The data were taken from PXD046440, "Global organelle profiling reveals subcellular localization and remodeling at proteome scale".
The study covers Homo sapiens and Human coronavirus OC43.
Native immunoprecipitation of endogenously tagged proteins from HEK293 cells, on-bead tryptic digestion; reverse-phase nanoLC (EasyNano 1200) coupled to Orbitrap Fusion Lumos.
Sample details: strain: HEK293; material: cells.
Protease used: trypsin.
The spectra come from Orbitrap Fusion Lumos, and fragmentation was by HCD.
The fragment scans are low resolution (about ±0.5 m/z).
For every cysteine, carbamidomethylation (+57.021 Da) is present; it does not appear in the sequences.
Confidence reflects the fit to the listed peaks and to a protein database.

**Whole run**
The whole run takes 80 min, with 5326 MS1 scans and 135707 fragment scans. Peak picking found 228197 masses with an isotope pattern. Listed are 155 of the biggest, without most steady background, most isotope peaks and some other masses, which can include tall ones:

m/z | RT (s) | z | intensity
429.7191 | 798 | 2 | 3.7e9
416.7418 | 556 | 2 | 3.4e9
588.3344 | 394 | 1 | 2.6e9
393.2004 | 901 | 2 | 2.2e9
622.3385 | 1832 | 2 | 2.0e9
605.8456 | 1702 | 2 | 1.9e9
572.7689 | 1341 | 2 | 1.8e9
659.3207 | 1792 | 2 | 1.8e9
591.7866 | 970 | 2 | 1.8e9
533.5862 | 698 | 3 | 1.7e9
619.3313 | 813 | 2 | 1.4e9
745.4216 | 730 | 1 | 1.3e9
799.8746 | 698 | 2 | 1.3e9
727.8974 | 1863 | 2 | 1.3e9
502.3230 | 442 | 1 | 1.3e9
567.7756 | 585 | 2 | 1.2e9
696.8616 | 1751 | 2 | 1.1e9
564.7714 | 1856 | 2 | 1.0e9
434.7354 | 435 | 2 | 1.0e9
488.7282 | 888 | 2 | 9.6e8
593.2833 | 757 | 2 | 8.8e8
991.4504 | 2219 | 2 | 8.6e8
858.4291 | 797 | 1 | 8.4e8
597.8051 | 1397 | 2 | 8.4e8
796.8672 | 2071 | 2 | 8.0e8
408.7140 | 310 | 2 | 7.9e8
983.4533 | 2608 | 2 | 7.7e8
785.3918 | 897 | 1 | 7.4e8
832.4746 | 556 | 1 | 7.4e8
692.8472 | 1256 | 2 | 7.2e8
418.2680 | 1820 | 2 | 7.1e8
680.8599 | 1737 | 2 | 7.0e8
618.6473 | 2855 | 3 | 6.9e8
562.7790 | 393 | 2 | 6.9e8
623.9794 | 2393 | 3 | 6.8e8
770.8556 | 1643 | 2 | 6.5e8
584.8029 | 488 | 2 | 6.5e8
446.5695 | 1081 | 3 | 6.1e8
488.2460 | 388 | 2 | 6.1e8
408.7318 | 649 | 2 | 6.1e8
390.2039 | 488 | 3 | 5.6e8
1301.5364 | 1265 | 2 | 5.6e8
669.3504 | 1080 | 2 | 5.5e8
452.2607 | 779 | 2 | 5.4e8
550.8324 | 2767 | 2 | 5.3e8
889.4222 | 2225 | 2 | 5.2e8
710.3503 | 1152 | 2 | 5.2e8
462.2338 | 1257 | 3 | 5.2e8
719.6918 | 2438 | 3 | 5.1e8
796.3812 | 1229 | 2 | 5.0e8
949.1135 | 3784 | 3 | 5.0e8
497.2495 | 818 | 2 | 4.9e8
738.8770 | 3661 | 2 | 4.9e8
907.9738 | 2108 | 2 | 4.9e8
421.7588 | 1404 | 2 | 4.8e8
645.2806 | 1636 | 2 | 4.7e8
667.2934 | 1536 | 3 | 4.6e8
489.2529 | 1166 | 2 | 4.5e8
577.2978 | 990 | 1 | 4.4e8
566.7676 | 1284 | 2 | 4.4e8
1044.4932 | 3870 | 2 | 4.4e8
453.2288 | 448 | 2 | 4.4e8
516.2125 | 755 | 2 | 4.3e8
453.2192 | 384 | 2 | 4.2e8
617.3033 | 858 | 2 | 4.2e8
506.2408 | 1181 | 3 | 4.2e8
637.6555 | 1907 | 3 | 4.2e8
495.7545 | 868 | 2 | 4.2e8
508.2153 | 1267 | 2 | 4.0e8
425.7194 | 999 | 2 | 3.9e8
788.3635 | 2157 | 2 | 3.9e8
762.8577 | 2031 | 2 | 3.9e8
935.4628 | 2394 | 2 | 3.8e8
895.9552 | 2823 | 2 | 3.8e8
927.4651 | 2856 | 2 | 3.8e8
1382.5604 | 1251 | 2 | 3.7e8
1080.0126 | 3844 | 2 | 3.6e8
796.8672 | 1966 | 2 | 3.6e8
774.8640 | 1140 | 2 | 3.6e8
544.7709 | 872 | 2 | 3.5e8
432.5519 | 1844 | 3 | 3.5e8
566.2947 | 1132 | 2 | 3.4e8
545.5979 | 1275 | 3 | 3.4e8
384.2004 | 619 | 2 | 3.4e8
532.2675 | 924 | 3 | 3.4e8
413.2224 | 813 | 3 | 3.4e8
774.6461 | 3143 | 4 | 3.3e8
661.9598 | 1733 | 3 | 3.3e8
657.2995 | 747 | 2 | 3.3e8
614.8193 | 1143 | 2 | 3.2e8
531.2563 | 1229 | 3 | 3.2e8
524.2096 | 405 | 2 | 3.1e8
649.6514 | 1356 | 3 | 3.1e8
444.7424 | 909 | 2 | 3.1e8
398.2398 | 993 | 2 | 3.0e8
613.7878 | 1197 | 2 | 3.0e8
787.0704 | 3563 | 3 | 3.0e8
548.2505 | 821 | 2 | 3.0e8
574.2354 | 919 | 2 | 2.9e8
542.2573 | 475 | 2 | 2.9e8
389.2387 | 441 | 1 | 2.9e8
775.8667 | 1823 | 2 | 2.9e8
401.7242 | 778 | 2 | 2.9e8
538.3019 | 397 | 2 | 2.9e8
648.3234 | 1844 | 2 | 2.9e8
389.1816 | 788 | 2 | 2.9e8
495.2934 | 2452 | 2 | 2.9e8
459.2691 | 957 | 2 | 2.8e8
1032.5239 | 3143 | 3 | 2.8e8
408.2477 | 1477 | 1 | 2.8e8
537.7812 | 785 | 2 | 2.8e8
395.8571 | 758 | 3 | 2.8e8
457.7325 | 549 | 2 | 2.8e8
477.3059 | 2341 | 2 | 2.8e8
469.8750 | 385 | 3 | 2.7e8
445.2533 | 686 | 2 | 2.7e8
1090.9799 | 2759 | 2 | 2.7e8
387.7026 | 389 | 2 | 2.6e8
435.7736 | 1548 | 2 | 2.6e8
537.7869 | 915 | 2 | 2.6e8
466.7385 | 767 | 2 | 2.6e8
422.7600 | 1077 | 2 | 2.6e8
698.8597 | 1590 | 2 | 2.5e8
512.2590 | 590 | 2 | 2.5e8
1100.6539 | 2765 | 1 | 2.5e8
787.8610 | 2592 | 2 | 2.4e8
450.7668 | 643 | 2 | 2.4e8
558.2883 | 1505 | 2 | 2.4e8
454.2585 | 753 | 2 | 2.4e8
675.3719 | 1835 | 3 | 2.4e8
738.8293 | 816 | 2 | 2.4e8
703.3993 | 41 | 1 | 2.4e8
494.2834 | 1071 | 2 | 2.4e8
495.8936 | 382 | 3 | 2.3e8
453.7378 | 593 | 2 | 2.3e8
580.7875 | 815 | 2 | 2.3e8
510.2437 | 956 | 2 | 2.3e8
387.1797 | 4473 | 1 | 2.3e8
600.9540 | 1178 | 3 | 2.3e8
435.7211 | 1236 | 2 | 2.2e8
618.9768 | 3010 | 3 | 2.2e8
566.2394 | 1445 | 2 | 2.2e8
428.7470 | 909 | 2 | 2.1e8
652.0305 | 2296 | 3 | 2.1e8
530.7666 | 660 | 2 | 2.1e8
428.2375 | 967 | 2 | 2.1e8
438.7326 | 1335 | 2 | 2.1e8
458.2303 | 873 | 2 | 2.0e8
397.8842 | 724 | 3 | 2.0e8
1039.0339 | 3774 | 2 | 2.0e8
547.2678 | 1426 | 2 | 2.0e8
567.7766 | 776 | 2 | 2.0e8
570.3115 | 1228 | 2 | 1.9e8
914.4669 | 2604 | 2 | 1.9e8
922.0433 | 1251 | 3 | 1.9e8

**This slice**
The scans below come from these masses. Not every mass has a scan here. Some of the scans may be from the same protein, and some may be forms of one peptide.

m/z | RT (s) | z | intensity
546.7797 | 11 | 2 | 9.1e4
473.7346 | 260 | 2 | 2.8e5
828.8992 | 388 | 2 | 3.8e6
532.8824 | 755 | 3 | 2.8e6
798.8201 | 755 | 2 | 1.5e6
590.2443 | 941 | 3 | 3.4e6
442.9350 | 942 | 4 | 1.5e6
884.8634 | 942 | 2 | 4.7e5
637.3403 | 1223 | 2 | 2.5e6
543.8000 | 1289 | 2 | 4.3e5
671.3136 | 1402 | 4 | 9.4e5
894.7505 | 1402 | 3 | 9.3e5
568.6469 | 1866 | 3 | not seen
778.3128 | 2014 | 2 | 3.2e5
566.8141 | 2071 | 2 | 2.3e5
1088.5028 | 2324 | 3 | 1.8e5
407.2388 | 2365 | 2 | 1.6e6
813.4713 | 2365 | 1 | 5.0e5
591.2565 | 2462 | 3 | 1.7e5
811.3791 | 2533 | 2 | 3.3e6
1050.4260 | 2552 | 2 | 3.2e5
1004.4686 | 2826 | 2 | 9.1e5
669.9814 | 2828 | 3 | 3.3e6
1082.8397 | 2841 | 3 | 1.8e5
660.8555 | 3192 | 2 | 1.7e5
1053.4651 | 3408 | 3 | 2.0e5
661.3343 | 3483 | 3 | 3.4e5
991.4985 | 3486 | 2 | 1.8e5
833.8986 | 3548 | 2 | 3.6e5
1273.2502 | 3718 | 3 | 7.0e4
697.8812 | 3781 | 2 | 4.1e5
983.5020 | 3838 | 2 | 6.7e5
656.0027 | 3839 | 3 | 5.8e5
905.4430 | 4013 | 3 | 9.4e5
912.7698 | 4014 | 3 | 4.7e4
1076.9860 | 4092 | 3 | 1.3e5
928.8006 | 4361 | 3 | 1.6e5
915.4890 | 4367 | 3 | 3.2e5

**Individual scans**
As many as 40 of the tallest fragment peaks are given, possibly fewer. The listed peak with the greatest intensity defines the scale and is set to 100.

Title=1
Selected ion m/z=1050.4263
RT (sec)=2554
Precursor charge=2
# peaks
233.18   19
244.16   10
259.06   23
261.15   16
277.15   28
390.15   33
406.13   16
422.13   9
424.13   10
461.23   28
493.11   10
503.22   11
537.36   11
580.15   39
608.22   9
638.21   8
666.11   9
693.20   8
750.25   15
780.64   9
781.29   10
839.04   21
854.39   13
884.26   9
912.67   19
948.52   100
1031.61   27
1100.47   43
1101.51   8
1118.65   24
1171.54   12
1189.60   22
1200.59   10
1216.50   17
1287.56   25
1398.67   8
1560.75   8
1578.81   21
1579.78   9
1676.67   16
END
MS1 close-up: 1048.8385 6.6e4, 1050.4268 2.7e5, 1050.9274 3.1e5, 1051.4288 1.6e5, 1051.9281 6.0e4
Sequence: EM(+15.99)FPYEAST(+79.97)PTGISASCR
Reliability: 85%
Alternatives: EM(+15.99)FPYEAS(+79.97)TPTGISASCR, probability 15%
The fragments leave the site open.
Source protein: Lamina-associated polypeptide 2, isoforms beta/gamma (TMPO, P42167)
Fragment annotation (top candidate):
m/z 259.06: b2-H2O
m/z 277.15: b2
m/z 406.13: b3-H2O
m/z 422.13: y3
m/z 424.13: b3
m/z 493.11: y4 or a4
m/z 503.22: b4-H2O
m/z 580.15: y5
m/z 666.11: b5-H2O
m/z 693.20: y6
m/z 750.25: y7
m/z 781.29: y14-H2O^2+
m/z 839.04: y15^2+
m/z 884.26: b7
m/z 912.67: y16^2+
m/z 948.52: y9
m/z 1031.61: y10-H3PO4
m/z 1118.65: y11-H3PO4
m/z 1189.60: y12-H3PO4
m/z 1216.50: y11
m/z 1287.56: y12
m/z 1398.67: y13-H2O
m/z 1578.81: y15-H3PO4
m/z 1676.67: y15

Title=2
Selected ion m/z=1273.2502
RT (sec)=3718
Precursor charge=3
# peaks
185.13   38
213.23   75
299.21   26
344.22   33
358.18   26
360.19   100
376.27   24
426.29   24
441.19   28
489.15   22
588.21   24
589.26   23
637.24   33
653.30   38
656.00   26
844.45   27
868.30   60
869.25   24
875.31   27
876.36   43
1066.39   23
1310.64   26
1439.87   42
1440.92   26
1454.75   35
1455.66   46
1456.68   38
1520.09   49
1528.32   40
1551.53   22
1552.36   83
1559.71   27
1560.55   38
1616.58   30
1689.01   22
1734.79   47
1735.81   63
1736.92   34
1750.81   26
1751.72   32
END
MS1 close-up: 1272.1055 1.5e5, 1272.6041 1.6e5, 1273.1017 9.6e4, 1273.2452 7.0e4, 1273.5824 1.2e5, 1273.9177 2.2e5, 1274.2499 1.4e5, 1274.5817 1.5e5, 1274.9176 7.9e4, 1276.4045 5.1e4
Sequence: VLM(+15.99)VEEPSMNLEWLYGCPPPYHTFEEPVYM(+15.99)K
Reliability: 35%
Alternatives: VLM(+15.99)VEEPSM(+15.99)NLEWLYGCPPPYHTFEEPVYMK, probability 20%
The fragments leave the site open.
Source protein: Cytochrome c oxidase subunit 1 (MT-CO1, P00395), if the peptide is right
Fragment annotation (top candidate):
m/z 185.13: a2
m/z 213.23: b2
m/z 360.19: b3
m/z 441.19: b4-H2O
m/z 588.21: b5
m/z 653.30: y5
m/z 844.45: b14^2+
m/z 1066.39: y17^2+
m/z 1551.53: y25^2+
m/z 1750.81: y14
m/z 1751.72: y14 M+1

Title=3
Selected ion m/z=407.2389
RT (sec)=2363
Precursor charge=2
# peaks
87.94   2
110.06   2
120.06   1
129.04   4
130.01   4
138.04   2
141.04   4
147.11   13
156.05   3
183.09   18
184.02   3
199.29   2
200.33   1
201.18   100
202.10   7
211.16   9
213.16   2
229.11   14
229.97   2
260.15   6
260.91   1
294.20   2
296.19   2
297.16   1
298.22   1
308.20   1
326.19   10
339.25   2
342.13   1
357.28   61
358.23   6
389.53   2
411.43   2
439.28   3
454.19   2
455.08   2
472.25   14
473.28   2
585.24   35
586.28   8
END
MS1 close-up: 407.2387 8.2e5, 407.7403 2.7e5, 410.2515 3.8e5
Sequence: DLLDPIK
Reliability: 99%
Source protein: E3 ubiquitin-protein ligase MYCBP2 (MYCBP2, O75592)
Fragment annotation:
m/z 129.04: y1-H2O
m/z 130.01: y1-NH3
m/z 147.11: y1
m/z 201.18: a2
m/z 211.16: b2-H2O
m/z 229.11: b2
m/z 260.15: y2
m/z 339.25: y3-H2O
m/z 357.28: y3
m/z 358.23: y3 M+1
m/z 439.28: b4-H2O
m/z 454.19: y4-H2O
m/z 472.25: y4
m/z 473.28: y4 M+1
m/z 585.24: y5
m/z 586.28: y5 M+1

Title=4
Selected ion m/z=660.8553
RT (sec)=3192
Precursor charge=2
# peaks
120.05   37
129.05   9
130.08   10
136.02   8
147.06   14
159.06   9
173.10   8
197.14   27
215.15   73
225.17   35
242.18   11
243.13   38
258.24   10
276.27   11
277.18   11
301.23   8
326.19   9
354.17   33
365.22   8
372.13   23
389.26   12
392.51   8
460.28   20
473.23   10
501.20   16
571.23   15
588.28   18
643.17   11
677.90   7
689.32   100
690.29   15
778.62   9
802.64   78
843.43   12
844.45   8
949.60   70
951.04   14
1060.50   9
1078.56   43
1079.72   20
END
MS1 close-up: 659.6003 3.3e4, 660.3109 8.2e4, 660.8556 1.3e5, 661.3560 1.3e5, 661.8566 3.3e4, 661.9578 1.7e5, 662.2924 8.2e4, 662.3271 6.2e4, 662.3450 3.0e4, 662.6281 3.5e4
Sequence: ELEFLTQALEK
Reliability: 99%
Source protein: Tubulin epsilon and delta complex protein 2 (TEDC2, Q7L2K0)
Fragment annotation:
m/z 120.05: immonium F
m/z 129.05: y1-H2O
m/z 130.08: y1-NH3
m/z 147.06: y1
m/z 215.15: a2
m/z 225.17: b2-H2O
m/z 243.13: b2
m/z 276.27: y2
m/z 354.17: b3-H2O
m/z 372.13: b3
m/z 389.26: y3
m/z 460.28: y4
m/z 501.20: b4-H2O
m/z 571.23: y5-NH3
m/z 588.28: y5
m/z 689.32: y6
m/z 690.29: y6 M+1
m/z 802.64: y7
m/z 843.43: b7-H2O
m/z 949.60: y8
m/z 1060.50: y9-H2O
m/z 1078.56: y9
m/z 1079.72: y9 M+1

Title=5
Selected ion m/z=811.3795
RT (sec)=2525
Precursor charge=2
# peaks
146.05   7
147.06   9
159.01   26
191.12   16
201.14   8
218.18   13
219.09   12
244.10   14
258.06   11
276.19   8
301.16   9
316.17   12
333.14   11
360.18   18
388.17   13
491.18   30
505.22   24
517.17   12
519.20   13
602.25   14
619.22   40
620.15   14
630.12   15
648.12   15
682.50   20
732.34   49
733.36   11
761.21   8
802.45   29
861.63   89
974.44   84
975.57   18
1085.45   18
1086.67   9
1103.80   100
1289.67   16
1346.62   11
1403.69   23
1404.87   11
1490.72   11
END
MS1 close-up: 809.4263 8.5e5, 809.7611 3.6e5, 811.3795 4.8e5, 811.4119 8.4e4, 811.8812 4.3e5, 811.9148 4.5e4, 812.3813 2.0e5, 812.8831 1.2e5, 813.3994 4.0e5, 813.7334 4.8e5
Sequence: MSGGWELELNGTEAK
Reliability: 99%
Source protein: Complement component 1 Q subcomponent-binding protein, mitochondrial (C1QBP, Q07021)
Fragment annotation:
m/z 147.06: y1
m/z 159.01: immonium W
m/z 191.12: a2
m/z 218.18: y2
m/z 219.09: b2
m/z 258.06: b3-H2O
m/z 276.19: b3
m/z 333.14: b4
m/z 491.18: a5
m/z 505.22: y5
m/z 519.20: b5
m/z 602.25: y6-NH3
m/z 619.22: y6
m/z 620.15: y6 M+1
m/z 630.12: b6-H2O
m/z 648.12: b6
m/z 732.34: y7
m/z 733.36: y7 M+1
m/z 761.21: b7
m/z 802.45: parent-H2O^2+
m/z 861.63: y8
m/z 974.44: y9
m/z 975.57: y9 M+1
m/z 1085.45: y10-H2O
m/z 1103.80: y10
m/z 1289.67: y11
m/z 1346.62: y12
m/z 1403.69: y13
m/z 1404.87: y13 M+1
m/z 1490.72: y14

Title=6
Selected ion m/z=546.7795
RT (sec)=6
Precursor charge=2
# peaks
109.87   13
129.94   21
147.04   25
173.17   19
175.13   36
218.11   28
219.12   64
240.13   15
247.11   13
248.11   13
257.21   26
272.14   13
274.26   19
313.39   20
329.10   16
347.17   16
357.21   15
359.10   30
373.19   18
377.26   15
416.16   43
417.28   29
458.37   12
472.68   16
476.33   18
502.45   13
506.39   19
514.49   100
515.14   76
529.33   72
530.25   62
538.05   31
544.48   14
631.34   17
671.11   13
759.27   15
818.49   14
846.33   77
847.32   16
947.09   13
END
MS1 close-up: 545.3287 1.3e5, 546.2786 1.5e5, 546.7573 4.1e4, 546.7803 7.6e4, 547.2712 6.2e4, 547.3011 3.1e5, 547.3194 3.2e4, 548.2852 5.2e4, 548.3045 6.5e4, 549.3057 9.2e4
Sequence: unassigned

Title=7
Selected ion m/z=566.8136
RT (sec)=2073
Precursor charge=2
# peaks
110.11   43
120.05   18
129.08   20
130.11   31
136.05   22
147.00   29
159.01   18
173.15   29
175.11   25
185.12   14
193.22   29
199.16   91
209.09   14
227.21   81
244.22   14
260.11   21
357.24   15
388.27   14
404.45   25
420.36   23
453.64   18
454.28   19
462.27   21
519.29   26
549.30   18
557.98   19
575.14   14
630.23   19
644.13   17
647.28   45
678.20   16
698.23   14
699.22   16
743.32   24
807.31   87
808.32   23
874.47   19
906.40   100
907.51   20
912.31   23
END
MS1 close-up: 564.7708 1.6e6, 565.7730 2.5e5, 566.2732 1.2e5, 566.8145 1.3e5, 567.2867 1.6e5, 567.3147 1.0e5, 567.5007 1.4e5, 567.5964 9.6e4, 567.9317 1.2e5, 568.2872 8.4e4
Sequence: LLVCQVCIK
Reliability: 99%
Source protein: cGMP-inhibited 3',5'-cyclic phosphodiesterase 3B (PDE3B, Q13370)
Fragment annotation:
m/z 129.08: y1-H2O
m/z 147.00: y1
m/z 199.16: a2
m/z 209.09: b2-H2O
m/z 227.21: b2
m/z 260.11: y2
m/z 453.64: y7^2+
m/z 519.29: y4
m/z 557.98: parent-H2O^2+
m/z 630.23: y5-NH3
m/z 647.28: y5
m/z 807.31: y6
m/z 808.32: y6 M+1
m/z 906.40: y7
m/z 907.51: y7 M+1

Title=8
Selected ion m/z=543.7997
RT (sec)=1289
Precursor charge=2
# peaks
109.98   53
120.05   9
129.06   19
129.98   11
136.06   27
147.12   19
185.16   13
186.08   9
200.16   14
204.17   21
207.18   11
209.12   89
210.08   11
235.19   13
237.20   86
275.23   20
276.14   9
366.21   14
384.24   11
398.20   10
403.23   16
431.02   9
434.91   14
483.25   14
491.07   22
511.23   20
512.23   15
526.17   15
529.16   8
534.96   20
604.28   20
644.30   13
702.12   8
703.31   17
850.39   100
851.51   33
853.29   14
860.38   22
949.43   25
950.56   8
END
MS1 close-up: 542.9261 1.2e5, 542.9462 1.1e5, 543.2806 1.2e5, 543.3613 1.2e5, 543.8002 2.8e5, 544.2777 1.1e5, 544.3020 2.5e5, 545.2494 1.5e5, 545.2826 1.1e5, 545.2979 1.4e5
Sequence: HVFVLSEAGK
Reliability: 99%
Source protein: Vacuolar fusion protein MON1 homolog B (MON1B, Q7L1V2) (or a close relative)
Fragment annotation:
m/z 120.05: immonium F
m/z 129.06: y1-H2O
m/z 147.12: y1
m/z 204.17: y2
m/z 209.12: a2
m/z 237.20: b2
m/z 275.23: y3
m/z 366.21: b3-H2O
m/z 384.24: b3
m/z 483.25: b4
m/z 491.07: y5
m/z 534.96: parent-H2O^2+
m/z 604.28: y6
m/z 703.31: y7
m/z 850.39: y8
m/z 851.51: y8 M+1
m/z 949.43: y9
m/z 950.56: y9 M+1

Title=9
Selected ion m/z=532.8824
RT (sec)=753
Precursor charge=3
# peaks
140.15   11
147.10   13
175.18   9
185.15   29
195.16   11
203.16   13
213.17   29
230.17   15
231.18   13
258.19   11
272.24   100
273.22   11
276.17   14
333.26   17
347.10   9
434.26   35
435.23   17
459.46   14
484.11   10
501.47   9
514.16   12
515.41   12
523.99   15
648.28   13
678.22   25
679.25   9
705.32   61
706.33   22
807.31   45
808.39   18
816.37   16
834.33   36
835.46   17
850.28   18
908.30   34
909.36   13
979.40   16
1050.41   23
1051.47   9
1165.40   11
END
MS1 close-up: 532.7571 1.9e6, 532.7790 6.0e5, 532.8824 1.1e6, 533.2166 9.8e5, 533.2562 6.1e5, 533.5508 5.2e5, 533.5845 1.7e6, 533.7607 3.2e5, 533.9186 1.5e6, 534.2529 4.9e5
Sequence: CDAEAGRGDDYDPR
Reliability: 99%
Source protein: E3 ubiquitin-protein ligase MYCBP2 (MYCBP2, O75592)
Fragment annotation:
m/z 175.18: y1
m/z 258.19: b2-H2O
m/z 272.24: y2
m/z 276.17: b2
m/z 333.26: y5^2+
m/z 347.10: b3
m/z 515.41: b10-H2O^2+
m/z 648.28: y5-NH3
m/z 1050.41: y9
m/z 1051.47: y9 M+1

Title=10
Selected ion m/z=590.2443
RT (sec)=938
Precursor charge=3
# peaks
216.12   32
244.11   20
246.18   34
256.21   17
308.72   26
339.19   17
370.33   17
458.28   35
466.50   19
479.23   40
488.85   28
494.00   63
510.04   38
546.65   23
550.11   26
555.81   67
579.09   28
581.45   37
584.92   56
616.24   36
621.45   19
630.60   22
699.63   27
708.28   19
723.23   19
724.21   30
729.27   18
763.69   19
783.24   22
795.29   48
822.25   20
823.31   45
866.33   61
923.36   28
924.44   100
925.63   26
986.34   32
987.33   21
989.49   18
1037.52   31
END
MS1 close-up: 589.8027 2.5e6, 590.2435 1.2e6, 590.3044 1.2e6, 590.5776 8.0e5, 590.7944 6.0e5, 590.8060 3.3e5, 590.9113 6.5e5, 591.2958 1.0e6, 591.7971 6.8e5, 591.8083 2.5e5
Sequence: NEEHCLPCLHGCDK
Reliability: 99%
Source protein: E3 ubiquitin-protein ligase MYCBP2 (MYCBP2, O75592)
Fragment annotation:
m/z 216.12: a2
m/z 244.11: b2 or y2-H2O
m/z 308.72: y5^2+
m/z 466.50: y11^3+
m/z 479.23: y4
m/z 494.00: y8^2+
m/z 510.04: b4
m/z 550.11: y9^2+
m/z 616.24: y5
m/z 621.45: y10-H2O^2+
m/z 630.60: y10^2+
m/z 729.27: y6
m/z 763.69: y12^2+
m/z 783.24: b6
m/z 986.34: y8
m/z 987.33: y8 M+1

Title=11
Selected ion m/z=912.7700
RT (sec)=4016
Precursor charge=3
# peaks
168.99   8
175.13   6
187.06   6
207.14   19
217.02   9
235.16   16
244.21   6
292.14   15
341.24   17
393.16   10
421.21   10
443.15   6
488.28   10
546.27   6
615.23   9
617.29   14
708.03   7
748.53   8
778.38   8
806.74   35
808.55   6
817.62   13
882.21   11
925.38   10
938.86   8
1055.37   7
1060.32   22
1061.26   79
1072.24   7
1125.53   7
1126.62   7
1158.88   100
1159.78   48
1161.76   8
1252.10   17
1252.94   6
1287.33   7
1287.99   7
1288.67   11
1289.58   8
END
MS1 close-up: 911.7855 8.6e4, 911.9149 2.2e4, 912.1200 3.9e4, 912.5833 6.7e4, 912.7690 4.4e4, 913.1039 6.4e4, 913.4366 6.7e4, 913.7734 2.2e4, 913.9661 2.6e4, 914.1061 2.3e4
Sequence: YAGEPVPFIEPPESFEFYAQQLR and a sodium ion in place of a proton (+21.982 Da), position not fixed by the fragments
Reliability: 90%
Source protein: Leucine-rich PPR motif-containing protein, mitochondrial (LRPPRC, P42704)
Fragment annotation:
m/z 175.13: y1
m/z 207.14: a2
m/z 217.02: b2-H2O
m/z 235.16: b2
m/z 292.14: b3
m/z 393.16: a4
m/z 421.21: b4
m/z 615.23: y5
m/z 617.29: b6
m/z 778.38: y6
m/z 808.55: y13-H2O^2+
m/z 817.62: y13^2+
m/z 882.21: y14^2+
m/z 925.38: y7
m/z 938.86: y15^2+
m/z 1060.32: y17^2+
m/z 1158.88: y19^2+
m/z 1287.33: y22^2+
m/z 1288.67: y10
m/z 1289.58: y10 M+1

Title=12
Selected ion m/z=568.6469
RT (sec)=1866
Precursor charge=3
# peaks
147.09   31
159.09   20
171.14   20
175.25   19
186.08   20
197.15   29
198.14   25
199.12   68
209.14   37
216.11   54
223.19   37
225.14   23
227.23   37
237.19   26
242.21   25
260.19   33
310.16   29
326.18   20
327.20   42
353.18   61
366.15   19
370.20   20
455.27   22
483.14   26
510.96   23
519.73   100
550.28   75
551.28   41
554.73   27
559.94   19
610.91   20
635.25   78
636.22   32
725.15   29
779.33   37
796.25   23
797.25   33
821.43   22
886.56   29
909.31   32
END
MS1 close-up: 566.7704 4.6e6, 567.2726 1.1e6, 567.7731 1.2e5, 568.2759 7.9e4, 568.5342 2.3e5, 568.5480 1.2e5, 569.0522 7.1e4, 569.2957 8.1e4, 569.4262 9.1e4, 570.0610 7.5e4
Sequence: HVFVLSEAGKPIYSR isolated at M+1
Reliability: 45%
Source protein: Vacuolar fusion protein MON1 homolog B (MON1B, Q7L1V2), if the peptide is right
Fragment annotation:
m/z 175.25: y1
m/z 209.14: a2
m/z 237.19: b2
m/z 242.21: b4^2+
m/z 366.15: b3-H2O
m/z 455.27: a4
m/z 483.14: b4
m/z 510.96: y9^2+
m/z 554.73: y10^2+
m/z 610.91: y11^2+
m/z 635.25: y5
m/z 636.22: y5 M+1

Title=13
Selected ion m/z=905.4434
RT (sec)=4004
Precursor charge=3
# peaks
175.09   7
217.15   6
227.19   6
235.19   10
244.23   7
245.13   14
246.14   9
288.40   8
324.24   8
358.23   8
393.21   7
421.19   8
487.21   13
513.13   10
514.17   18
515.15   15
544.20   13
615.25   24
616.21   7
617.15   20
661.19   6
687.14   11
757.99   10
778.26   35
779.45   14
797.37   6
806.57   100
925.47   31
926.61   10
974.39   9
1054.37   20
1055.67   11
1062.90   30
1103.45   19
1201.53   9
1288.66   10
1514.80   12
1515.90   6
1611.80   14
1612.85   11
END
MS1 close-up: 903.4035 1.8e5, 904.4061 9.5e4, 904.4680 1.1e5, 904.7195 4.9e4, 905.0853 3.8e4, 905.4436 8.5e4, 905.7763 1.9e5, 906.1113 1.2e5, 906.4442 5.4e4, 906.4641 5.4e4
Against scan 11, the neutral mass is about 21.98 Da lighter. Shared peaks include that scan's b2, b4, b6, y1, y5, y6, y7 and y10. Shifted by that mass, divided by the ion's charge: scan 11's y13^2+ to 806.57.
Sequence: YAGEPVPFIEPPESFEFYAQQLR
Reliability: 99%
Source protein: Leucine-rich PPR motif-containing protein, mitochondrial (LRPPRC, P42704)
Fragment annotation:
m/z 175.09: y1
m/z 217.15: b2-H2O
m/z 235.19: b2
m/z 288.40: y2
m/z 393.21: a4
m/z 421.19: b4
m/z 544.20: y4
m/z 615.25: y5
m/z 616.21: y5 M+1
m/z 617.15: b6
m/z 757.99: y12^2+
m/z 778.26: y6
m/z 779.45: y6 M+1
m/z 797.37: y13-H2O^2+
m/z 806.57: y13^2+
m/z 925.47: y7
m/z 926.61: y7 M+1
m/z 974.39: b9
m/z 1054.37: y8
m/z 1103.45: b10
m/z 1201.53: y9
m/z 1288.66: y10
m/z 1514.80: y12
m/z 1515.90: y12 M+1
m/z 1611.80: y13
m/z 1612.85: y13 M+1

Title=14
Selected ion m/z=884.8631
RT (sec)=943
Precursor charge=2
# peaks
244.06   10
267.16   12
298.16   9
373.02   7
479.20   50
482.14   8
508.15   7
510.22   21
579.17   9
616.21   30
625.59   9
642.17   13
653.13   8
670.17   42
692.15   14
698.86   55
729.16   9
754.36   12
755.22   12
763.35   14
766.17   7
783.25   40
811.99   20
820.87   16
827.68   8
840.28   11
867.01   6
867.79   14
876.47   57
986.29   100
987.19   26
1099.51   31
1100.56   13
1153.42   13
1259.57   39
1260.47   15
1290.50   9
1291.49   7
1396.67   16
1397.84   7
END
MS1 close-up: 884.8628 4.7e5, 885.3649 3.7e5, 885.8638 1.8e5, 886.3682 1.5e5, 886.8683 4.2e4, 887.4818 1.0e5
Same neutral mass as scan 10, at another charge and at about the same time. Shared peaks include scan 10's b4, b6, y4, y5, y6, y8 and y12^2+.
Sequence: NEEHCLPCLHGCDK
Reliability: 99%
Source protein: E3 ubiquitin-protein ligase MYCBP2 (MYCBP2, O75592)
Fragment annotation:
m/z 244.06: b2
m/z 373.02: b3
m/z 479.20: y4
m/z 482.14: a4
m/z 510.22: b4
m/z 616.21: y5
m/z 642.17: a5
m/z 653.13: b5-NH3
m/z 670.17: b5
m/z 698.86: y11^2+
m/z 729.16: y6
m/z 754.36: b12^2+ or y12-H2O^2+
m/z 755.22: a6
m/z 763.35: y12^2+
m/z 766.17: b6-NH3
m/z 783.25: b6
m/z 811.99: b13^2+
m/z 827.68: y13^2+
m/z 986.29: y8
m/z 987.19: y8 M+1
m/z 1099.51: y9
m/z 1100.56: y9 M+1
m/z 1153.42: b9
m/z 1259.57: y10
m/z 1260.47: y10 M+1
m/z 1290.50: b10
m/z 1291.49: b10 M+1
m/z 1396.67: y11
m/z 1397.84: y11 M+1

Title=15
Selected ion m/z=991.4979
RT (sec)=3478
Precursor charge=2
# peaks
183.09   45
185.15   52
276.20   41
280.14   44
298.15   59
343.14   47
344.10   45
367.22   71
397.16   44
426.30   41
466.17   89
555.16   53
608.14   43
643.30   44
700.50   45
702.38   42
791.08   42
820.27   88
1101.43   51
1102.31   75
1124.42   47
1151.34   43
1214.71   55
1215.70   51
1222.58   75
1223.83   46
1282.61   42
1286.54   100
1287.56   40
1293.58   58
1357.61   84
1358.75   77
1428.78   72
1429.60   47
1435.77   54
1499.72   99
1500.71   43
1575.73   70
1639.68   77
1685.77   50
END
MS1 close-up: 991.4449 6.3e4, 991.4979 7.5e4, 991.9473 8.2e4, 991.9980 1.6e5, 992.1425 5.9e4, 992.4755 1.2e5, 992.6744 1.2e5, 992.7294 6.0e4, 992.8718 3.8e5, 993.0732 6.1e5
Sequence: SPISVAAAAIYM(+15.99)ASQASAEK
Reliability: 90%
Source protein: Transcription initiation factor IIB (GTF2B, Q00403)
Fragment annotation:
m/z 185.15: b2
m/z 276.20: y2
m/z 280.14: b3-H2O
m/z 298.15: b3
m/z 367.22: b4-H2O
m/z 466.17: b5-H2O
m/z 555.16: b6
m/z 608.14: y11^2+ or b7-H2O
m/z 643.30: y12^2+
m/z 1101.43: y10
m/z 1214.71: y11
m/z 1215.70: y11 M+1

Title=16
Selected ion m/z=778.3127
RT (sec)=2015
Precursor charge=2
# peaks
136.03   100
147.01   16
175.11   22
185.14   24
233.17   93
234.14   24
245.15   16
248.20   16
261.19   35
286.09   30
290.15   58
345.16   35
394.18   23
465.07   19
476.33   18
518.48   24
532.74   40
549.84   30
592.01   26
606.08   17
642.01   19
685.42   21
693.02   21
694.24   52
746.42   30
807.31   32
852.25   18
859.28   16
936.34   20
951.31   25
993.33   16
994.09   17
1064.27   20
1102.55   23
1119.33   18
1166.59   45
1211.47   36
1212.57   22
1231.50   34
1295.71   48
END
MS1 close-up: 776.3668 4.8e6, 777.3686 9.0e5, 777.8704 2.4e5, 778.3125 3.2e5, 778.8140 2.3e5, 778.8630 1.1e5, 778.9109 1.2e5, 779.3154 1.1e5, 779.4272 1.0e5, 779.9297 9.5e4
Sequence: LFECDRDQM(+15.99)YY
Reliability: 99%
Source protein: Leucine-rich PPR motif-containing protein, mitochondrial (LRPPRC, P42704)
Fragment annotation:
m/z 136.03: immonium Y
m/z 233.17: a2
m/z 261.19: b2
m/z 345.16: y2
m/z 532.74: b8^2+
m/z 936.34: b7
m/z 1064.27: b8
m/z 1166.59: y8
m/z 1211.47: b9
m/z 1212.57: b9 M+1
m/z 1295.71: y9

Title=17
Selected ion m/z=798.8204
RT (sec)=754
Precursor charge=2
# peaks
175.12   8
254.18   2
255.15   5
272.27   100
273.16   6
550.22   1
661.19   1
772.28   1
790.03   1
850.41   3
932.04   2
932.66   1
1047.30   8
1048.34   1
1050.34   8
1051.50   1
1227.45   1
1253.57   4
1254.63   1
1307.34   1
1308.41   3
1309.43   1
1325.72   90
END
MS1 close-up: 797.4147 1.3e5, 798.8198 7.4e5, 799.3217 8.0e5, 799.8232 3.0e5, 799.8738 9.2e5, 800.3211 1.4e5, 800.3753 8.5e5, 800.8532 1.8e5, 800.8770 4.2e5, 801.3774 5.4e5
Same neutral mass as scan 9, in a different charge state and at about the same time. The peaks in common include that scan's y1, y2 and y9.
Sequence: CDAEAGRGDDYDPR
Reliability: 90%
Source protein: E3 ubiquitin-protein ligase MYCBP2 (MYCBP2, O75592)
Fragment annotation:
m/z 175.12: y1
m/z 254.18: y2-H2O
m/z 255.15: y2-NH3
m/z 272.27: y2
m/z 550.22: y4
m/z 1047.30: b10
m/z 1048.34: b10 M+1
m/z 1050.34: y9
m/z 1051.50: y9 M+1
m/z 1308.41: b12-NH3
m/z 1309.43: b12-NH3 M+1
m/z 1325.72: b12

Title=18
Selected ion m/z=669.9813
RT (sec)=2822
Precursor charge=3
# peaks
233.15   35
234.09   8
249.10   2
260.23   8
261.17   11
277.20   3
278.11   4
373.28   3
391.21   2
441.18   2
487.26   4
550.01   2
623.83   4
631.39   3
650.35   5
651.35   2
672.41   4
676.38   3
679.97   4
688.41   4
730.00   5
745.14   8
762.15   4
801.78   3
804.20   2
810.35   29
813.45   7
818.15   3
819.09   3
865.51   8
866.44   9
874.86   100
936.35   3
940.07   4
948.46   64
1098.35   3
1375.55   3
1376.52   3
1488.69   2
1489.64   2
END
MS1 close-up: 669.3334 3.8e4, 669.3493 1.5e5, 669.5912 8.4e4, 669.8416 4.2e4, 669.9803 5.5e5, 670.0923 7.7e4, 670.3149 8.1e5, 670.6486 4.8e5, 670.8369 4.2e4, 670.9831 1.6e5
Sequence: LFECDRDQMYYNLLK
Reliability: 99%
Source protein: Leucine-rich PPR motif-containing protein, mitochondrial (LRPPRC, P42704)
Fragment annotation:
m/z 233.15: a2
m/z 260.23: y2
m/z 261.17: b2
m/z 373.28: y3
m/z 487.26: y4
m/z 650.35: y5
m/z 651.35: y5 M+1
m/z 672.41: y10^2+
m/z 679.97: b10^2+
m/z 730.00: y11^2+
m/z 810.35: y12^2+
m/z 813.45: y6
m/z 865.51: y13-H2O^2+
m/z 874.86: b13^2+ or y13^2+
m/z 936.35: b7

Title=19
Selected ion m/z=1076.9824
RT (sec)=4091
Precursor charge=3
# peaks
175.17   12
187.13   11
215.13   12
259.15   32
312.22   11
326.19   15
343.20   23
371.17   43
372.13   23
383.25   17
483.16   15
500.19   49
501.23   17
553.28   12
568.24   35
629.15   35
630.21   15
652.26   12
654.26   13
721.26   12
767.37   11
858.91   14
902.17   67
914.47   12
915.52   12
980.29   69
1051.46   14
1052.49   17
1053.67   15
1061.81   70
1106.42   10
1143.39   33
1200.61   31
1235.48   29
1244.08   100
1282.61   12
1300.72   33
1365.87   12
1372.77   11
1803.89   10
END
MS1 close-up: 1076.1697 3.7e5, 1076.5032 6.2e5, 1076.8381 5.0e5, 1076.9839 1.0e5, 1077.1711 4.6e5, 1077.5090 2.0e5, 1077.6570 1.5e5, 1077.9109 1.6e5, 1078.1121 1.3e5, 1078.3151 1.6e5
Sequence: no peptide assigned

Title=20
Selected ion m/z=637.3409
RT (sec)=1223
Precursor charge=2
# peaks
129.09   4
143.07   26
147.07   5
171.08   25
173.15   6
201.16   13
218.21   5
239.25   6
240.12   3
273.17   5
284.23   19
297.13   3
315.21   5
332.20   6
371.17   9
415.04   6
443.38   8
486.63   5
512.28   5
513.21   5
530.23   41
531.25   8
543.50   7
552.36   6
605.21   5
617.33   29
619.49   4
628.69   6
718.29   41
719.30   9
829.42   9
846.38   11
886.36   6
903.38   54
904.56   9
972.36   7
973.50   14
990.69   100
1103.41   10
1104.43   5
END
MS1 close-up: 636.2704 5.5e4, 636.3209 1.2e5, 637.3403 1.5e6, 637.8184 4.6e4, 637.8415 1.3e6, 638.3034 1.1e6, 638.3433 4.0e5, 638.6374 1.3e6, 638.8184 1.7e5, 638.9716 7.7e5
Sequence: GLLSGQTSPTNAK
Reliability: 99%
Source protein: BLOC-1-related complex subunit 5 (BORCS5, Q969J3)
Fragment annotation:
m/z 129.09: y1-H2O
m/z 143.07: a2
m/z 147.07: y1
m/z 171.08: b2
m/z 201.16: y2-NH3
m/z 218.21: y2
m/z 284.23: b3
m/z 315.21: y3-NH3
m/z 332.20: y3
m/z 371.17: b4
m/z 512.28: y5-H2O
m/z 513.21: y5-NH3
m/z 530.23: y5
m/z 531.25: y5 M+1
m/z 552.36: y11^2+
m/z 617.33: y6
m/z 718.29: y7
m/z 719.30: y7 M+1
m/z 829.42: y8-NH3
m/z 846.38: y8
m/z 886.36: y9-NH3
m/z 903.38: y9
m/z 904.56: y9 M+1
m/z 972.36: y10-H2O
m/z 973.50: y10-NH3
m/z 1103.41: y11
m/z 1104.43: y11 M+1

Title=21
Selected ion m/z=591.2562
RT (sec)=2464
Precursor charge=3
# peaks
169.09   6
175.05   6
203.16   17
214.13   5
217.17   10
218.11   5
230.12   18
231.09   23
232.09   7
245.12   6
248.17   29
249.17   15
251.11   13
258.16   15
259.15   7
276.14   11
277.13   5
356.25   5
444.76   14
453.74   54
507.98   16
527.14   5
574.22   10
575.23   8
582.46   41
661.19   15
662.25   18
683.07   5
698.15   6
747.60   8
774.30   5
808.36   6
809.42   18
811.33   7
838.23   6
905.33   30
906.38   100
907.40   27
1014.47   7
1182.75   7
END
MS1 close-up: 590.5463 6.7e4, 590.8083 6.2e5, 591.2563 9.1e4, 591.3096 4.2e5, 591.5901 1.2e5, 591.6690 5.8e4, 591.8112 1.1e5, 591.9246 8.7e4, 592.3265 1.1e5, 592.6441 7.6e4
Sequence: FMEYVAEQWEM(+15.99)HR
Reliability: 90%
Source protein: Protein regulator of cytokinesis 1 (PRC1, O43663)
Fragment annotation:
m/z 175.05: y1
m/z 230.12: y3^2+
m/z 251.11: a2
m/z 683.07: y10^2+
m/z 747.60: y11^2+
m/z 774.30: y5
m/z 1014.47: y7-NH3

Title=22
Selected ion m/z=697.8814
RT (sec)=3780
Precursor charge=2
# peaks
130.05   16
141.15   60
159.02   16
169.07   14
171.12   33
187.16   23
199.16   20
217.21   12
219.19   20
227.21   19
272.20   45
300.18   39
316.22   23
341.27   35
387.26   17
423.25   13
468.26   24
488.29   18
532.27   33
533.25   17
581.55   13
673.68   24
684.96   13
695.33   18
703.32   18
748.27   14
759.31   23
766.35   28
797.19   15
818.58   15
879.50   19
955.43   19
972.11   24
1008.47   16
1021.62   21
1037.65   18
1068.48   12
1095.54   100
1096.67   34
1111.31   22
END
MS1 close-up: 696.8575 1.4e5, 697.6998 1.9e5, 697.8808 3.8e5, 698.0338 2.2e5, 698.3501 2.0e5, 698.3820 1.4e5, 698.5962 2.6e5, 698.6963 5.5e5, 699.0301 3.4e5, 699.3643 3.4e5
Sequence: LWSEITELLYK
Reliability: 99%
Source protein: Leucine-rich PPR motif-containing protein, mitochondrial (LRPPRC, P42704)
Fragment annotation:
m/z 130.05: y1-NH3
m/z 159.02: immonium W
m/z 272.20: a2
m/z 300.18: b2
m/z 387.26: b3
m/z 423.25: y3
m/z 488.29: a4
m/z 766.35: y6
m/z 879.50: y7
m/z 1008.47: y8
m/z 1095.54: y9
m/z 1096.67: y9 M+1

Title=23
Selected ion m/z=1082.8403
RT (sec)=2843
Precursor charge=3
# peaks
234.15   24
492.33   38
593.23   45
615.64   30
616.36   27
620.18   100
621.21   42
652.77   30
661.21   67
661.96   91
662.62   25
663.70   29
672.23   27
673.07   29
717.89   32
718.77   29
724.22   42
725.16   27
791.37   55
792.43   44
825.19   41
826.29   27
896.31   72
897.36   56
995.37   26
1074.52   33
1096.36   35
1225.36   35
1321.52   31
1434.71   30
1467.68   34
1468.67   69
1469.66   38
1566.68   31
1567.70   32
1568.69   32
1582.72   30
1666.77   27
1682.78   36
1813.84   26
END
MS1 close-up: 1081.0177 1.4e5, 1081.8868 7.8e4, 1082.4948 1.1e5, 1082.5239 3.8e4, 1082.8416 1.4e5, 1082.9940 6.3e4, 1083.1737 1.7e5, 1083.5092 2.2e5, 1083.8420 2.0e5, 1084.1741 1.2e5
Sequence: HPVTGQPSQDNCIFVVNEQTVATMTSEEK
Reliability: 90%
Source protein: Pleckstrin homology domain-containing family A member 5 (PLEKHA5, Q9HAU0)
Fragment annotation:
m/z 492.33: y4 or b5
m/z 593.23: y5
m/z 620.18: b6
m/z 621.21: b6 M+1
m/z 661.21: b12^2+
m/z 717.89: b13^2+
m/z 724.22: y6
m/z 791.37: b14^2+
m/z 825.19: y7
m/z 826.29: y7 M+1
m/z 896.31: y8
m/z 995.37: y9
m/z 1096.36: y10
m/z 1321.52: b12
m/z 1434.71: b13
m/z 1467.68: y13
m/z 1566.68: y14
m/z 1567.70: y14 M+1

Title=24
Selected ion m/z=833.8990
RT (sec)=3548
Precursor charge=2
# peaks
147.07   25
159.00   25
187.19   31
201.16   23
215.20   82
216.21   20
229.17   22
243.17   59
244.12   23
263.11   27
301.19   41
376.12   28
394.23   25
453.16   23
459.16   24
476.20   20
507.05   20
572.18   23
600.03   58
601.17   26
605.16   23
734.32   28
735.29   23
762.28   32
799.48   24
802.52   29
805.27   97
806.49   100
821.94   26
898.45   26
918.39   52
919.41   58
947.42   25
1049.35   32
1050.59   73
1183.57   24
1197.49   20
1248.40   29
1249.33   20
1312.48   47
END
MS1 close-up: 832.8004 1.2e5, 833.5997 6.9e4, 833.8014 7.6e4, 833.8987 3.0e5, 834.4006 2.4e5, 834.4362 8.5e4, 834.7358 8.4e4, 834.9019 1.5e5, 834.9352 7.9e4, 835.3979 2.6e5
Sequence: ELLDM(+15.99)MIAEEESLK
Reliability: 98%
Source protein: Protein regulator of cytokinesis 1 (PRC1, O43663)
Fragment annotation:
m/z 147.07: y1
m/z 215.20: a2
m/z 243.17: b2
m/z 394.23: y7-H2O^2+
m/z 453.16: b4-H2O
m/z 459.16: y4-NH3
m/z 476.20: y4
m/z 600.03: b5-H2O
m/z 601.17: b5-H2O M+1
m/z 605.16: y5
m/z 734.32: y6
m/z 805.27: y7
m/z 918.39: y8
m/z 1049.35: y9

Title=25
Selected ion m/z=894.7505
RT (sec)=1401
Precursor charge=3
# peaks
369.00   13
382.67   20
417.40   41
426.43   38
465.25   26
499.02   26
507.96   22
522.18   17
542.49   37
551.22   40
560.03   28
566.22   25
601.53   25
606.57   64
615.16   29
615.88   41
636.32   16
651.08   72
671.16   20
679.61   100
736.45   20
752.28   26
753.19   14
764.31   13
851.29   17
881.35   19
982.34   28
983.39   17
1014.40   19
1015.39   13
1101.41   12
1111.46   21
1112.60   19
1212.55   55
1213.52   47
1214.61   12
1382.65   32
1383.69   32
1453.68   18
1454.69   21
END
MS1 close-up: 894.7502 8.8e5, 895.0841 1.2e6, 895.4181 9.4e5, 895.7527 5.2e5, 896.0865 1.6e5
Sequence: RVEHNQSYSQAGITETEWTSGSSK
Reliability: 99%
Source protein: Lamina-associated polypeptide 2, isoforms beta/gamma (TMPO, P42167)
Fragment annotation:
m/z 382.67: b6^2+
m/z 426.43: b7^2+
m/z 465.25: y5
m/z 507.96: b8^2+
m/z 522.18: b4
m/z 551.22: b9^2+
m/z 566.22: y6
m/z 601.53: b16^3+
m/z 615.16: b10^2+
m/z 636.32: b5
m/z 651.08: b11^2+
m/z 679.61: b12^2+
m/z 752.28: y7
m/z 753.19: y7 M+1
m/z 764.31: b6
m/z 851.29: b7
m/z 881.35: y8
m/z 982.34: y9
m/z 983.39: y9 M+1
m/z 1014.40: b8
m/z 1015.39: b8 M+1
m/z 1101.41: b9
m/z 1111.46: y10
m/z 1212.55: y11
m/z 1213.52: y11 M+1
m/z 1382.65: y13
m/z 1383.69: y13 M+1
m/z 1453.68: y14

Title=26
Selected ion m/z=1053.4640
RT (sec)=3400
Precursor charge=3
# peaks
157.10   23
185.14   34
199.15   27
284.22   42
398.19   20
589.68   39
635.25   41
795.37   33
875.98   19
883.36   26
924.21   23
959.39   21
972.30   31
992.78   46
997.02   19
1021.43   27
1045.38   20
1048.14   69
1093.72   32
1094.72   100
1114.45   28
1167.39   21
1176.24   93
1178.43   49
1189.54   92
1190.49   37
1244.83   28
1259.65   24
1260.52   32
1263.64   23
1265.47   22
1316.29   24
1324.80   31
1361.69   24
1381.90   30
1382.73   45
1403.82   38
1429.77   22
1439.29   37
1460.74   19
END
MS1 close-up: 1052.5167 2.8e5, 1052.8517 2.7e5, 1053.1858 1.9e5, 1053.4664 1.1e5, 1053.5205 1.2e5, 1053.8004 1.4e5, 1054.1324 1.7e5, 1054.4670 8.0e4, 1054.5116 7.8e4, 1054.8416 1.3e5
Sequence: ALVLDCHYPEDEVGQEDEAESDIFSIR + a sodium ion in place of a proton (+21.982 Da) (site open)
Reliability: 40%
Source protein: Complement component 1 Q subcomponent-binding protein, mitochondrial (C1QBP, Q07021), if the peptide is right
Fragment annotation:
m/z 157.10: a2 or y1-H2O
m/z 185.14: b2
m/z 199.15: b4^2+
m/z 284.22: b3
m/z 635.25: y5
m/z 883.36: y22^3+
m/z 959.39: y24^3+
m/z 972.30: b8
m/z 997.02: b17^2+
m/z 1045.38: y18^2+
m/z 1093.72: y19^2+
m/z 1263.64: y11-H2O
m/z 1381.90: y23^2+

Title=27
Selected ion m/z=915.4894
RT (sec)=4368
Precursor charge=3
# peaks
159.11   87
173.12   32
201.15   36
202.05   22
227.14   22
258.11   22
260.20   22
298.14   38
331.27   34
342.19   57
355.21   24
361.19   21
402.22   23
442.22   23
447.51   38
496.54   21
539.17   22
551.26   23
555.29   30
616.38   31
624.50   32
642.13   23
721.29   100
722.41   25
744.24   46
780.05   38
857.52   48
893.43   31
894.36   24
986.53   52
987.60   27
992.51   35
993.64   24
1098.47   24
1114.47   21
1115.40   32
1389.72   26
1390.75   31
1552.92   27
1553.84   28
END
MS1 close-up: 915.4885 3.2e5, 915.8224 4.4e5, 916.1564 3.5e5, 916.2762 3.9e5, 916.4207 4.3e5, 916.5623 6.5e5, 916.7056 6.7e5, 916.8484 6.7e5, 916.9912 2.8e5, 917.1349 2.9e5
Sequence: AEPAWSPQLLVYSSTQELQTLAALK
Reliability: 99%
Source protein: Tubulin epsilon and delta complex protein 2 (TEDC2, Q7L2K0)
Fragment annotation:
m/z 159.11: immonium W
m/z 173.12: a2
m/z 201.15: b2
m/z 258.11: y5^2+
m/z 260.20: y2
m/z 298.14: b3
m/z 331.27: y3
m/z 402.22: y4
m/z 555.29: b5
m/z 616.38: y6
m/z 642.13: b6
m/z 721.29: b7-H2O
m/z 722.41: b7-H2O M+1
m/z 857.52: y8
m/z 986.53: y9
m/z 987.60: y9 M+1
m/z 1114.47: y10
m/z 1115.40: b20^2+
m/z 1389.72: y13
m/z 1552.92: y14
m/z 1553.84: y14 M+1

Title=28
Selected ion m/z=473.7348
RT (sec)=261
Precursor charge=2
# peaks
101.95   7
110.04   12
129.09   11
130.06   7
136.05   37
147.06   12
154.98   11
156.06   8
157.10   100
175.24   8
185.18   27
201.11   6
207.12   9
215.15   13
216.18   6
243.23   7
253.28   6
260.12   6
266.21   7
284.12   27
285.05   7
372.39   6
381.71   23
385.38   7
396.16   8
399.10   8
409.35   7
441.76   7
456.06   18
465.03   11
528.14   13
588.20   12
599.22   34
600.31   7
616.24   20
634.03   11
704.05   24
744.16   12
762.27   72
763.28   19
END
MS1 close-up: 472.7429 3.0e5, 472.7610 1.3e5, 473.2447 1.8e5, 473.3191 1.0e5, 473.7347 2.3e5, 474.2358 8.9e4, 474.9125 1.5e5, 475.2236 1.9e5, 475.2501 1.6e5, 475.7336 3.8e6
Sequence: AIYAEDHK
Reliability: 99%
Source protein: Vacuolar fusion protein MON1 homolog B (MON1B, Q7L1V2)
Fragment annotation:
m/z 110.04: immonium H
m/z 129.09: y1-H2O
m/z 136.05: immonium Y
m/z 147.06: y1
m/z 157.10: a2
m/z 185.18: b2
m/z 266.21: y2-H2O
m/z 284.12: y2
m/z 381.71: y6^2+
m/z 399.10: y3
m/z 528.14: y4
m/z 599.22: y5
m/z 600.31: y5 M+1
m/z 762.27: y6
m/z 763.28: y6 M+1

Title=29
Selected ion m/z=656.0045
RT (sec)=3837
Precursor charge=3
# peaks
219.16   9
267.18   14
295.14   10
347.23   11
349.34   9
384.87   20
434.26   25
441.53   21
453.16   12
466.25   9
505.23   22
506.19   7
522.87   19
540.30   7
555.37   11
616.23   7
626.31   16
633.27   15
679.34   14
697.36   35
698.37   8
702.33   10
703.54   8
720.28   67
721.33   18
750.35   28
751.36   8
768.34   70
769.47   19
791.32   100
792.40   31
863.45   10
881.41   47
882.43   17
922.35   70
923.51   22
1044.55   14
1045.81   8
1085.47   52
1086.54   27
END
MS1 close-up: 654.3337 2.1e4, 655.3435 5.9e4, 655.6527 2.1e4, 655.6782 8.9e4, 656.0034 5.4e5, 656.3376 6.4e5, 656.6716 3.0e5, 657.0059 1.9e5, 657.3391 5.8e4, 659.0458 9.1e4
Sequence: SPISVAAAAIYMASQASAEK
Reliability: 99%
Source protein: Transcription initiation factor IIB (GTF2B, Q00403)
Fragment annotation:
m/z 347.23: y3
m/z 349.34: b8^2+
m/z 384.87: b9^2+
m/z 434.26: y4
m/z 441.53: b10^2+
m/z 466.25: b5-H2O
m/z 505.23: y5
m/z 506.19: y5 M+1
m/z 522.87: b11^2+
m/z 555.37: b6
m/z 616.23: y6-NH3
m/z 626.31: b7
m/z 633.27: y6
m/z 679.34: b8-H2O
m/z 697.36: b8
m/z 698.37: b8 M+1
m/z 702.33: y7-H2O
m/z 720.28: y7
m/z 721.33: y7 M+1
m/z 750.35: b9-H2O
m/z 751.36: b9-H2O M+1
m/z 768.34: b9
m/z 769.47: b9 M+1
m/z 791.32: y8
m/z 792.40: y8 M+1
m/z 863.45: b10-H2O
m/z 881.41: b10
m/z 882.43: b10 M+1
m/z 922.35: y9
m/z 923.51: y9 M+1
m/z 1044.55: b11
m/z 1085.47: y10
m/z 1086.54: y10 M+1

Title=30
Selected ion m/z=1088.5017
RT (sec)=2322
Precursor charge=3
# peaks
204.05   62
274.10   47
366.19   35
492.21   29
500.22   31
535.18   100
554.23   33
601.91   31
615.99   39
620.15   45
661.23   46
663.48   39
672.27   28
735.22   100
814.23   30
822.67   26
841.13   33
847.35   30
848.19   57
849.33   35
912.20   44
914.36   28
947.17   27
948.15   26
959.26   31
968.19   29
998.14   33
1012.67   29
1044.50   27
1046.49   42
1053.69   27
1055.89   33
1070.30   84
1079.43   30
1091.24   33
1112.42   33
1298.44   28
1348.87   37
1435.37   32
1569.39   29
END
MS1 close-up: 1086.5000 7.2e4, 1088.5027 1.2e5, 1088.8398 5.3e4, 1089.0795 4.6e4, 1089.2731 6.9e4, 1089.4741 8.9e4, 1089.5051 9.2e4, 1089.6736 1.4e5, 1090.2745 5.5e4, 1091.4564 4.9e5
Sequence: HPVTGQPSQDNCIFVVNEQTVATM(+15.99)TSEEK isolated at M+1
Reliability: 40%
Alternatives: HPVTGQPSQDNCIFVVN(+0.98)EQTVATM(+15.99)TSEEK, probability 35%; HPVTGQPSQDN(+0.98)CIFVVNEQTVATM(+15.99)TSEEK, probability 15%
The extra dalton could be deamidation or an isotope peak.
Source protein: Pleckstrin homology domain-containing family A member 5 (PLEKHA5, Q9HAU0)
Fragment annotation (top candidate):
m/z 492.21: y4 or b5
m/z 620.15: b6
m/z 661.23: b12^2+
m/z 912.20: y8
m/z 914.36: b9-H2O
m/z 947.17: b17^2+
m/z 1112.42: y10

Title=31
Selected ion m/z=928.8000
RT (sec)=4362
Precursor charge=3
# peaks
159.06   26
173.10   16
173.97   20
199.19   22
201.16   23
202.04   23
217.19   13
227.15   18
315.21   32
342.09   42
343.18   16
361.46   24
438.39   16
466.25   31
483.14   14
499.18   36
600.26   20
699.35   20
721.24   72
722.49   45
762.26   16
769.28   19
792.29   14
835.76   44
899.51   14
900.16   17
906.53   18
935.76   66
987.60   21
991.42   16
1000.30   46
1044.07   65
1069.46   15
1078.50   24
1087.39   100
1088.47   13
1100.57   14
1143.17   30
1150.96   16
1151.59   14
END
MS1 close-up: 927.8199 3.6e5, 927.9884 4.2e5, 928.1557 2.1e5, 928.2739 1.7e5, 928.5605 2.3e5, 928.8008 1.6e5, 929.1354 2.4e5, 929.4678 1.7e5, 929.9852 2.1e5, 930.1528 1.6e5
Sequence: (+210.20)-GSEQSSEAESRPNDLNSSVTPSPAK
Reliability: 50%
Source protein: BLOC-1-related complex subunit 5 (BORCS5, Q969J3), if the peptide is right
Fragment annotation:
m/z 201.16: y2-NH3
m/z 202.04: y4^2+
m/z 315.21: y3
m/z 466.25: b3-H2O
m/z 499.18: y5
m/z 600.26: y6
m/z 699.35: y7 or b5
m/z 769.28: b6-NH3 or y8-NH3
m/z 792.29: y15^2+
m/z 835.76: y16^2+
m/z 899.51: b15^2+
m/z 900.16: y17^2+
m/z 935.76: y18^2+
m/z 987.60: y10
m/z 1000.30: y19^2+ or b17^2+
m/z 1078.50: y21-NH3^2+ or y21-H2O^2+
m/z 1087.39: y21^2+
m/z 1100.57: y11
m/z 1150.96: y22^2+

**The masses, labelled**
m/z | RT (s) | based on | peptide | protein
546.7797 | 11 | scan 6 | unknown | -
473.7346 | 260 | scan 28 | AIYAEDHK | MON1B
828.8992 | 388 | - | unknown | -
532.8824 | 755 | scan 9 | CDAEAGRGDDYDPR | MYCBP2
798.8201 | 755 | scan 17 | CDAEAGRGDDYDPR | MYCBP2
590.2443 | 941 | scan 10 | NEEHCLPCLHGCDK | MYCBP2
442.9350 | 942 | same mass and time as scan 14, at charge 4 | NEEHCLPCLHGCDK | MYCBP2
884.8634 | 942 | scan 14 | NEEHCLPCLHGCDK | MYCBP2
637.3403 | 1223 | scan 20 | GLLSGQTSPTNAK | BORCS5
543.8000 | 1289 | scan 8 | HVFVLSEAGK | MON1B (or a close relative)
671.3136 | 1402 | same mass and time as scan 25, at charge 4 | RVEHNQSYSQAGITETEWTSGSSK | TMPO
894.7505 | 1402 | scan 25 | RVEHNQSYSQAGITETEWTSGSSK | TMPO
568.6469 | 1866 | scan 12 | HVFVLSEAGKPIYSR isolated at M+1 (only a guess) | MON1B, if the peptide is right
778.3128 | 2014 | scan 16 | LFECDRDQM(+15.99)YY | LRPPRC
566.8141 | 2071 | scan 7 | LLVCQVCIK | PDE3B
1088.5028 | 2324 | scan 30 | HPVTGQPSQDNCIFVVNEQTVATM(+15.99)TSEEK isolated at M+1 (uncertain) | PLEKHA5
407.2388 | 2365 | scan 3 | DLLDPIK | MYCBP2
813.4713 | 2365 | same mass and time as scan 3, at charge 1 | DLLDPIK | MYCBP2
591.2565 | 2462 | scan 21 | FMEYVAEQWEM(+15.99)HR | PRC1
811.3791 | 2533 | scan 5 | MSGGWELELNGTEAK | C1QBP
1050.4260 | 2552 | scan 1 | EM(+15.99)FPYEAST(+79.97)PTGISASCR (site uncertain) | TMPO
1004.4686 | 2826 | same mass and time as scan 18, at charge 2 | LFECDRDQMYYNLLK | LRPPRC
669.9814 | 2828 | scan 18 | LFECDRDQMYYNLLK | LRPPRC
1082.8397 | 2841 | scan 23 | HPVTGQPSQDNCIFVVNEQTVATMTSEEK | PLEKHA5
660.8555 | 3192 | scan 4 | ELEFLTQALEK | TEDC2
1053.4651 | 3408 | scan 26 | ALVLDCHYPEDEVGQEDEAESDIFSIR and a sodium ion in place of a proton (+21.982 Da), position not fixed by the fragments (only a guess) | C1QBP, if the peptide is right
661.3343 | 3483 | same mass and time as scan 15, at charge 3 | SPISVAAAAIYM(+15.99)ASQASAEK | GTF2B
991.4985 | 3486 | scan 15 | SPISVAAAAIYM(+15.99)ASQASAEK | GTF2B
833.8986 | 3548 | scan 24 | ELLDM(+15.99)MIAEEESLK | PRC1
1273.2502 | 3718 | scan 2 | VLM(+15.99)VEEPSMNLEWLYGCPPPYHTFEEPVYM(+15.99)K (only a guess) | MT-CO1, if the peptide is right
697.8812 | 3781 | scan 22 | LWSEITELLYK | LRPPRC
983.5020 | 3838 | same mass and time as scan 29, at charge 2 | SPISVAAAAIYMASQASAEK | GTF2B
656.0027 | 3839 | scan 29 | SPISVAAAAIYMASQASAEK | GTF2B
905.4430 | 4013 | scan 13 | YAGEPVPFIEPPESFEFYAQQLR | LRPPRC
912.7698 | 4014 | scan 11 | YAGEPVPFIEPPESFEFYAQQLR and a sodium ion in place of a proton (+21.982 Da), position not fixed by the fragments | LRPPRC
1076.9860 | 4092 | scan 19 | unknown | -
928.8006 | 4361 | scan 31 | (+210.20)-GSEQSSEAESRPNDLNSSVTPSPAK (only a guess) | BORCS5, if the peptide is right
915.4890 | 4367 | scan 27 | AEPAWSPQLLVYSSTQELQTLAALK | TEDC2

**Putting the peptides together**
- Scans 1 and 25: 2 peptides of Lamina-associated polypeptide 2, isoforms beta/gamma (TMPO, P42167). These scans cover residues 216-239 and 347-364 of its 454 residues.
- Scans 3, 9, 10, 14 and 17: 3 peptides of E3 ubiquitin-protein ligase MYCBP2 (MYCBP2, O75592). These scans cover residues 4402-4415, 4489-4495 and 4558-4571 of its 4678 residues.
- Scans 4 and 27: 2 peptides of Tubulin epsilon and delta complex protein 2 (TEDC2, Q7L2K0). These scans cover residues 76-86 and 347-371 of its 433 residues.
- Scans 8 and 28: 2 peptides of Vacuolar fusion protein MON1 homolog B (MON1B, Q7L1V2). These scans cover residues 111-120 and 155-162 of its 547 residues. 1 of the peptides could also come from a close relative. Scan 12 may belong here too.
- Scans 11, 13, 16, 18 and 22: 4 peptides of Leucine-rich PPR motif-containing protein, mitochondrial (LRPPRC, P42704). These scans cover residues 556-566, 949-963 and 1365-1387 of its 1394 residues.
- Scans 21 and 24: 2 peptides of Protein regulator of cytokinesis 1 (PRC1, O43663). These scans cover residues 49-62 and 428-440 of its 620 residues.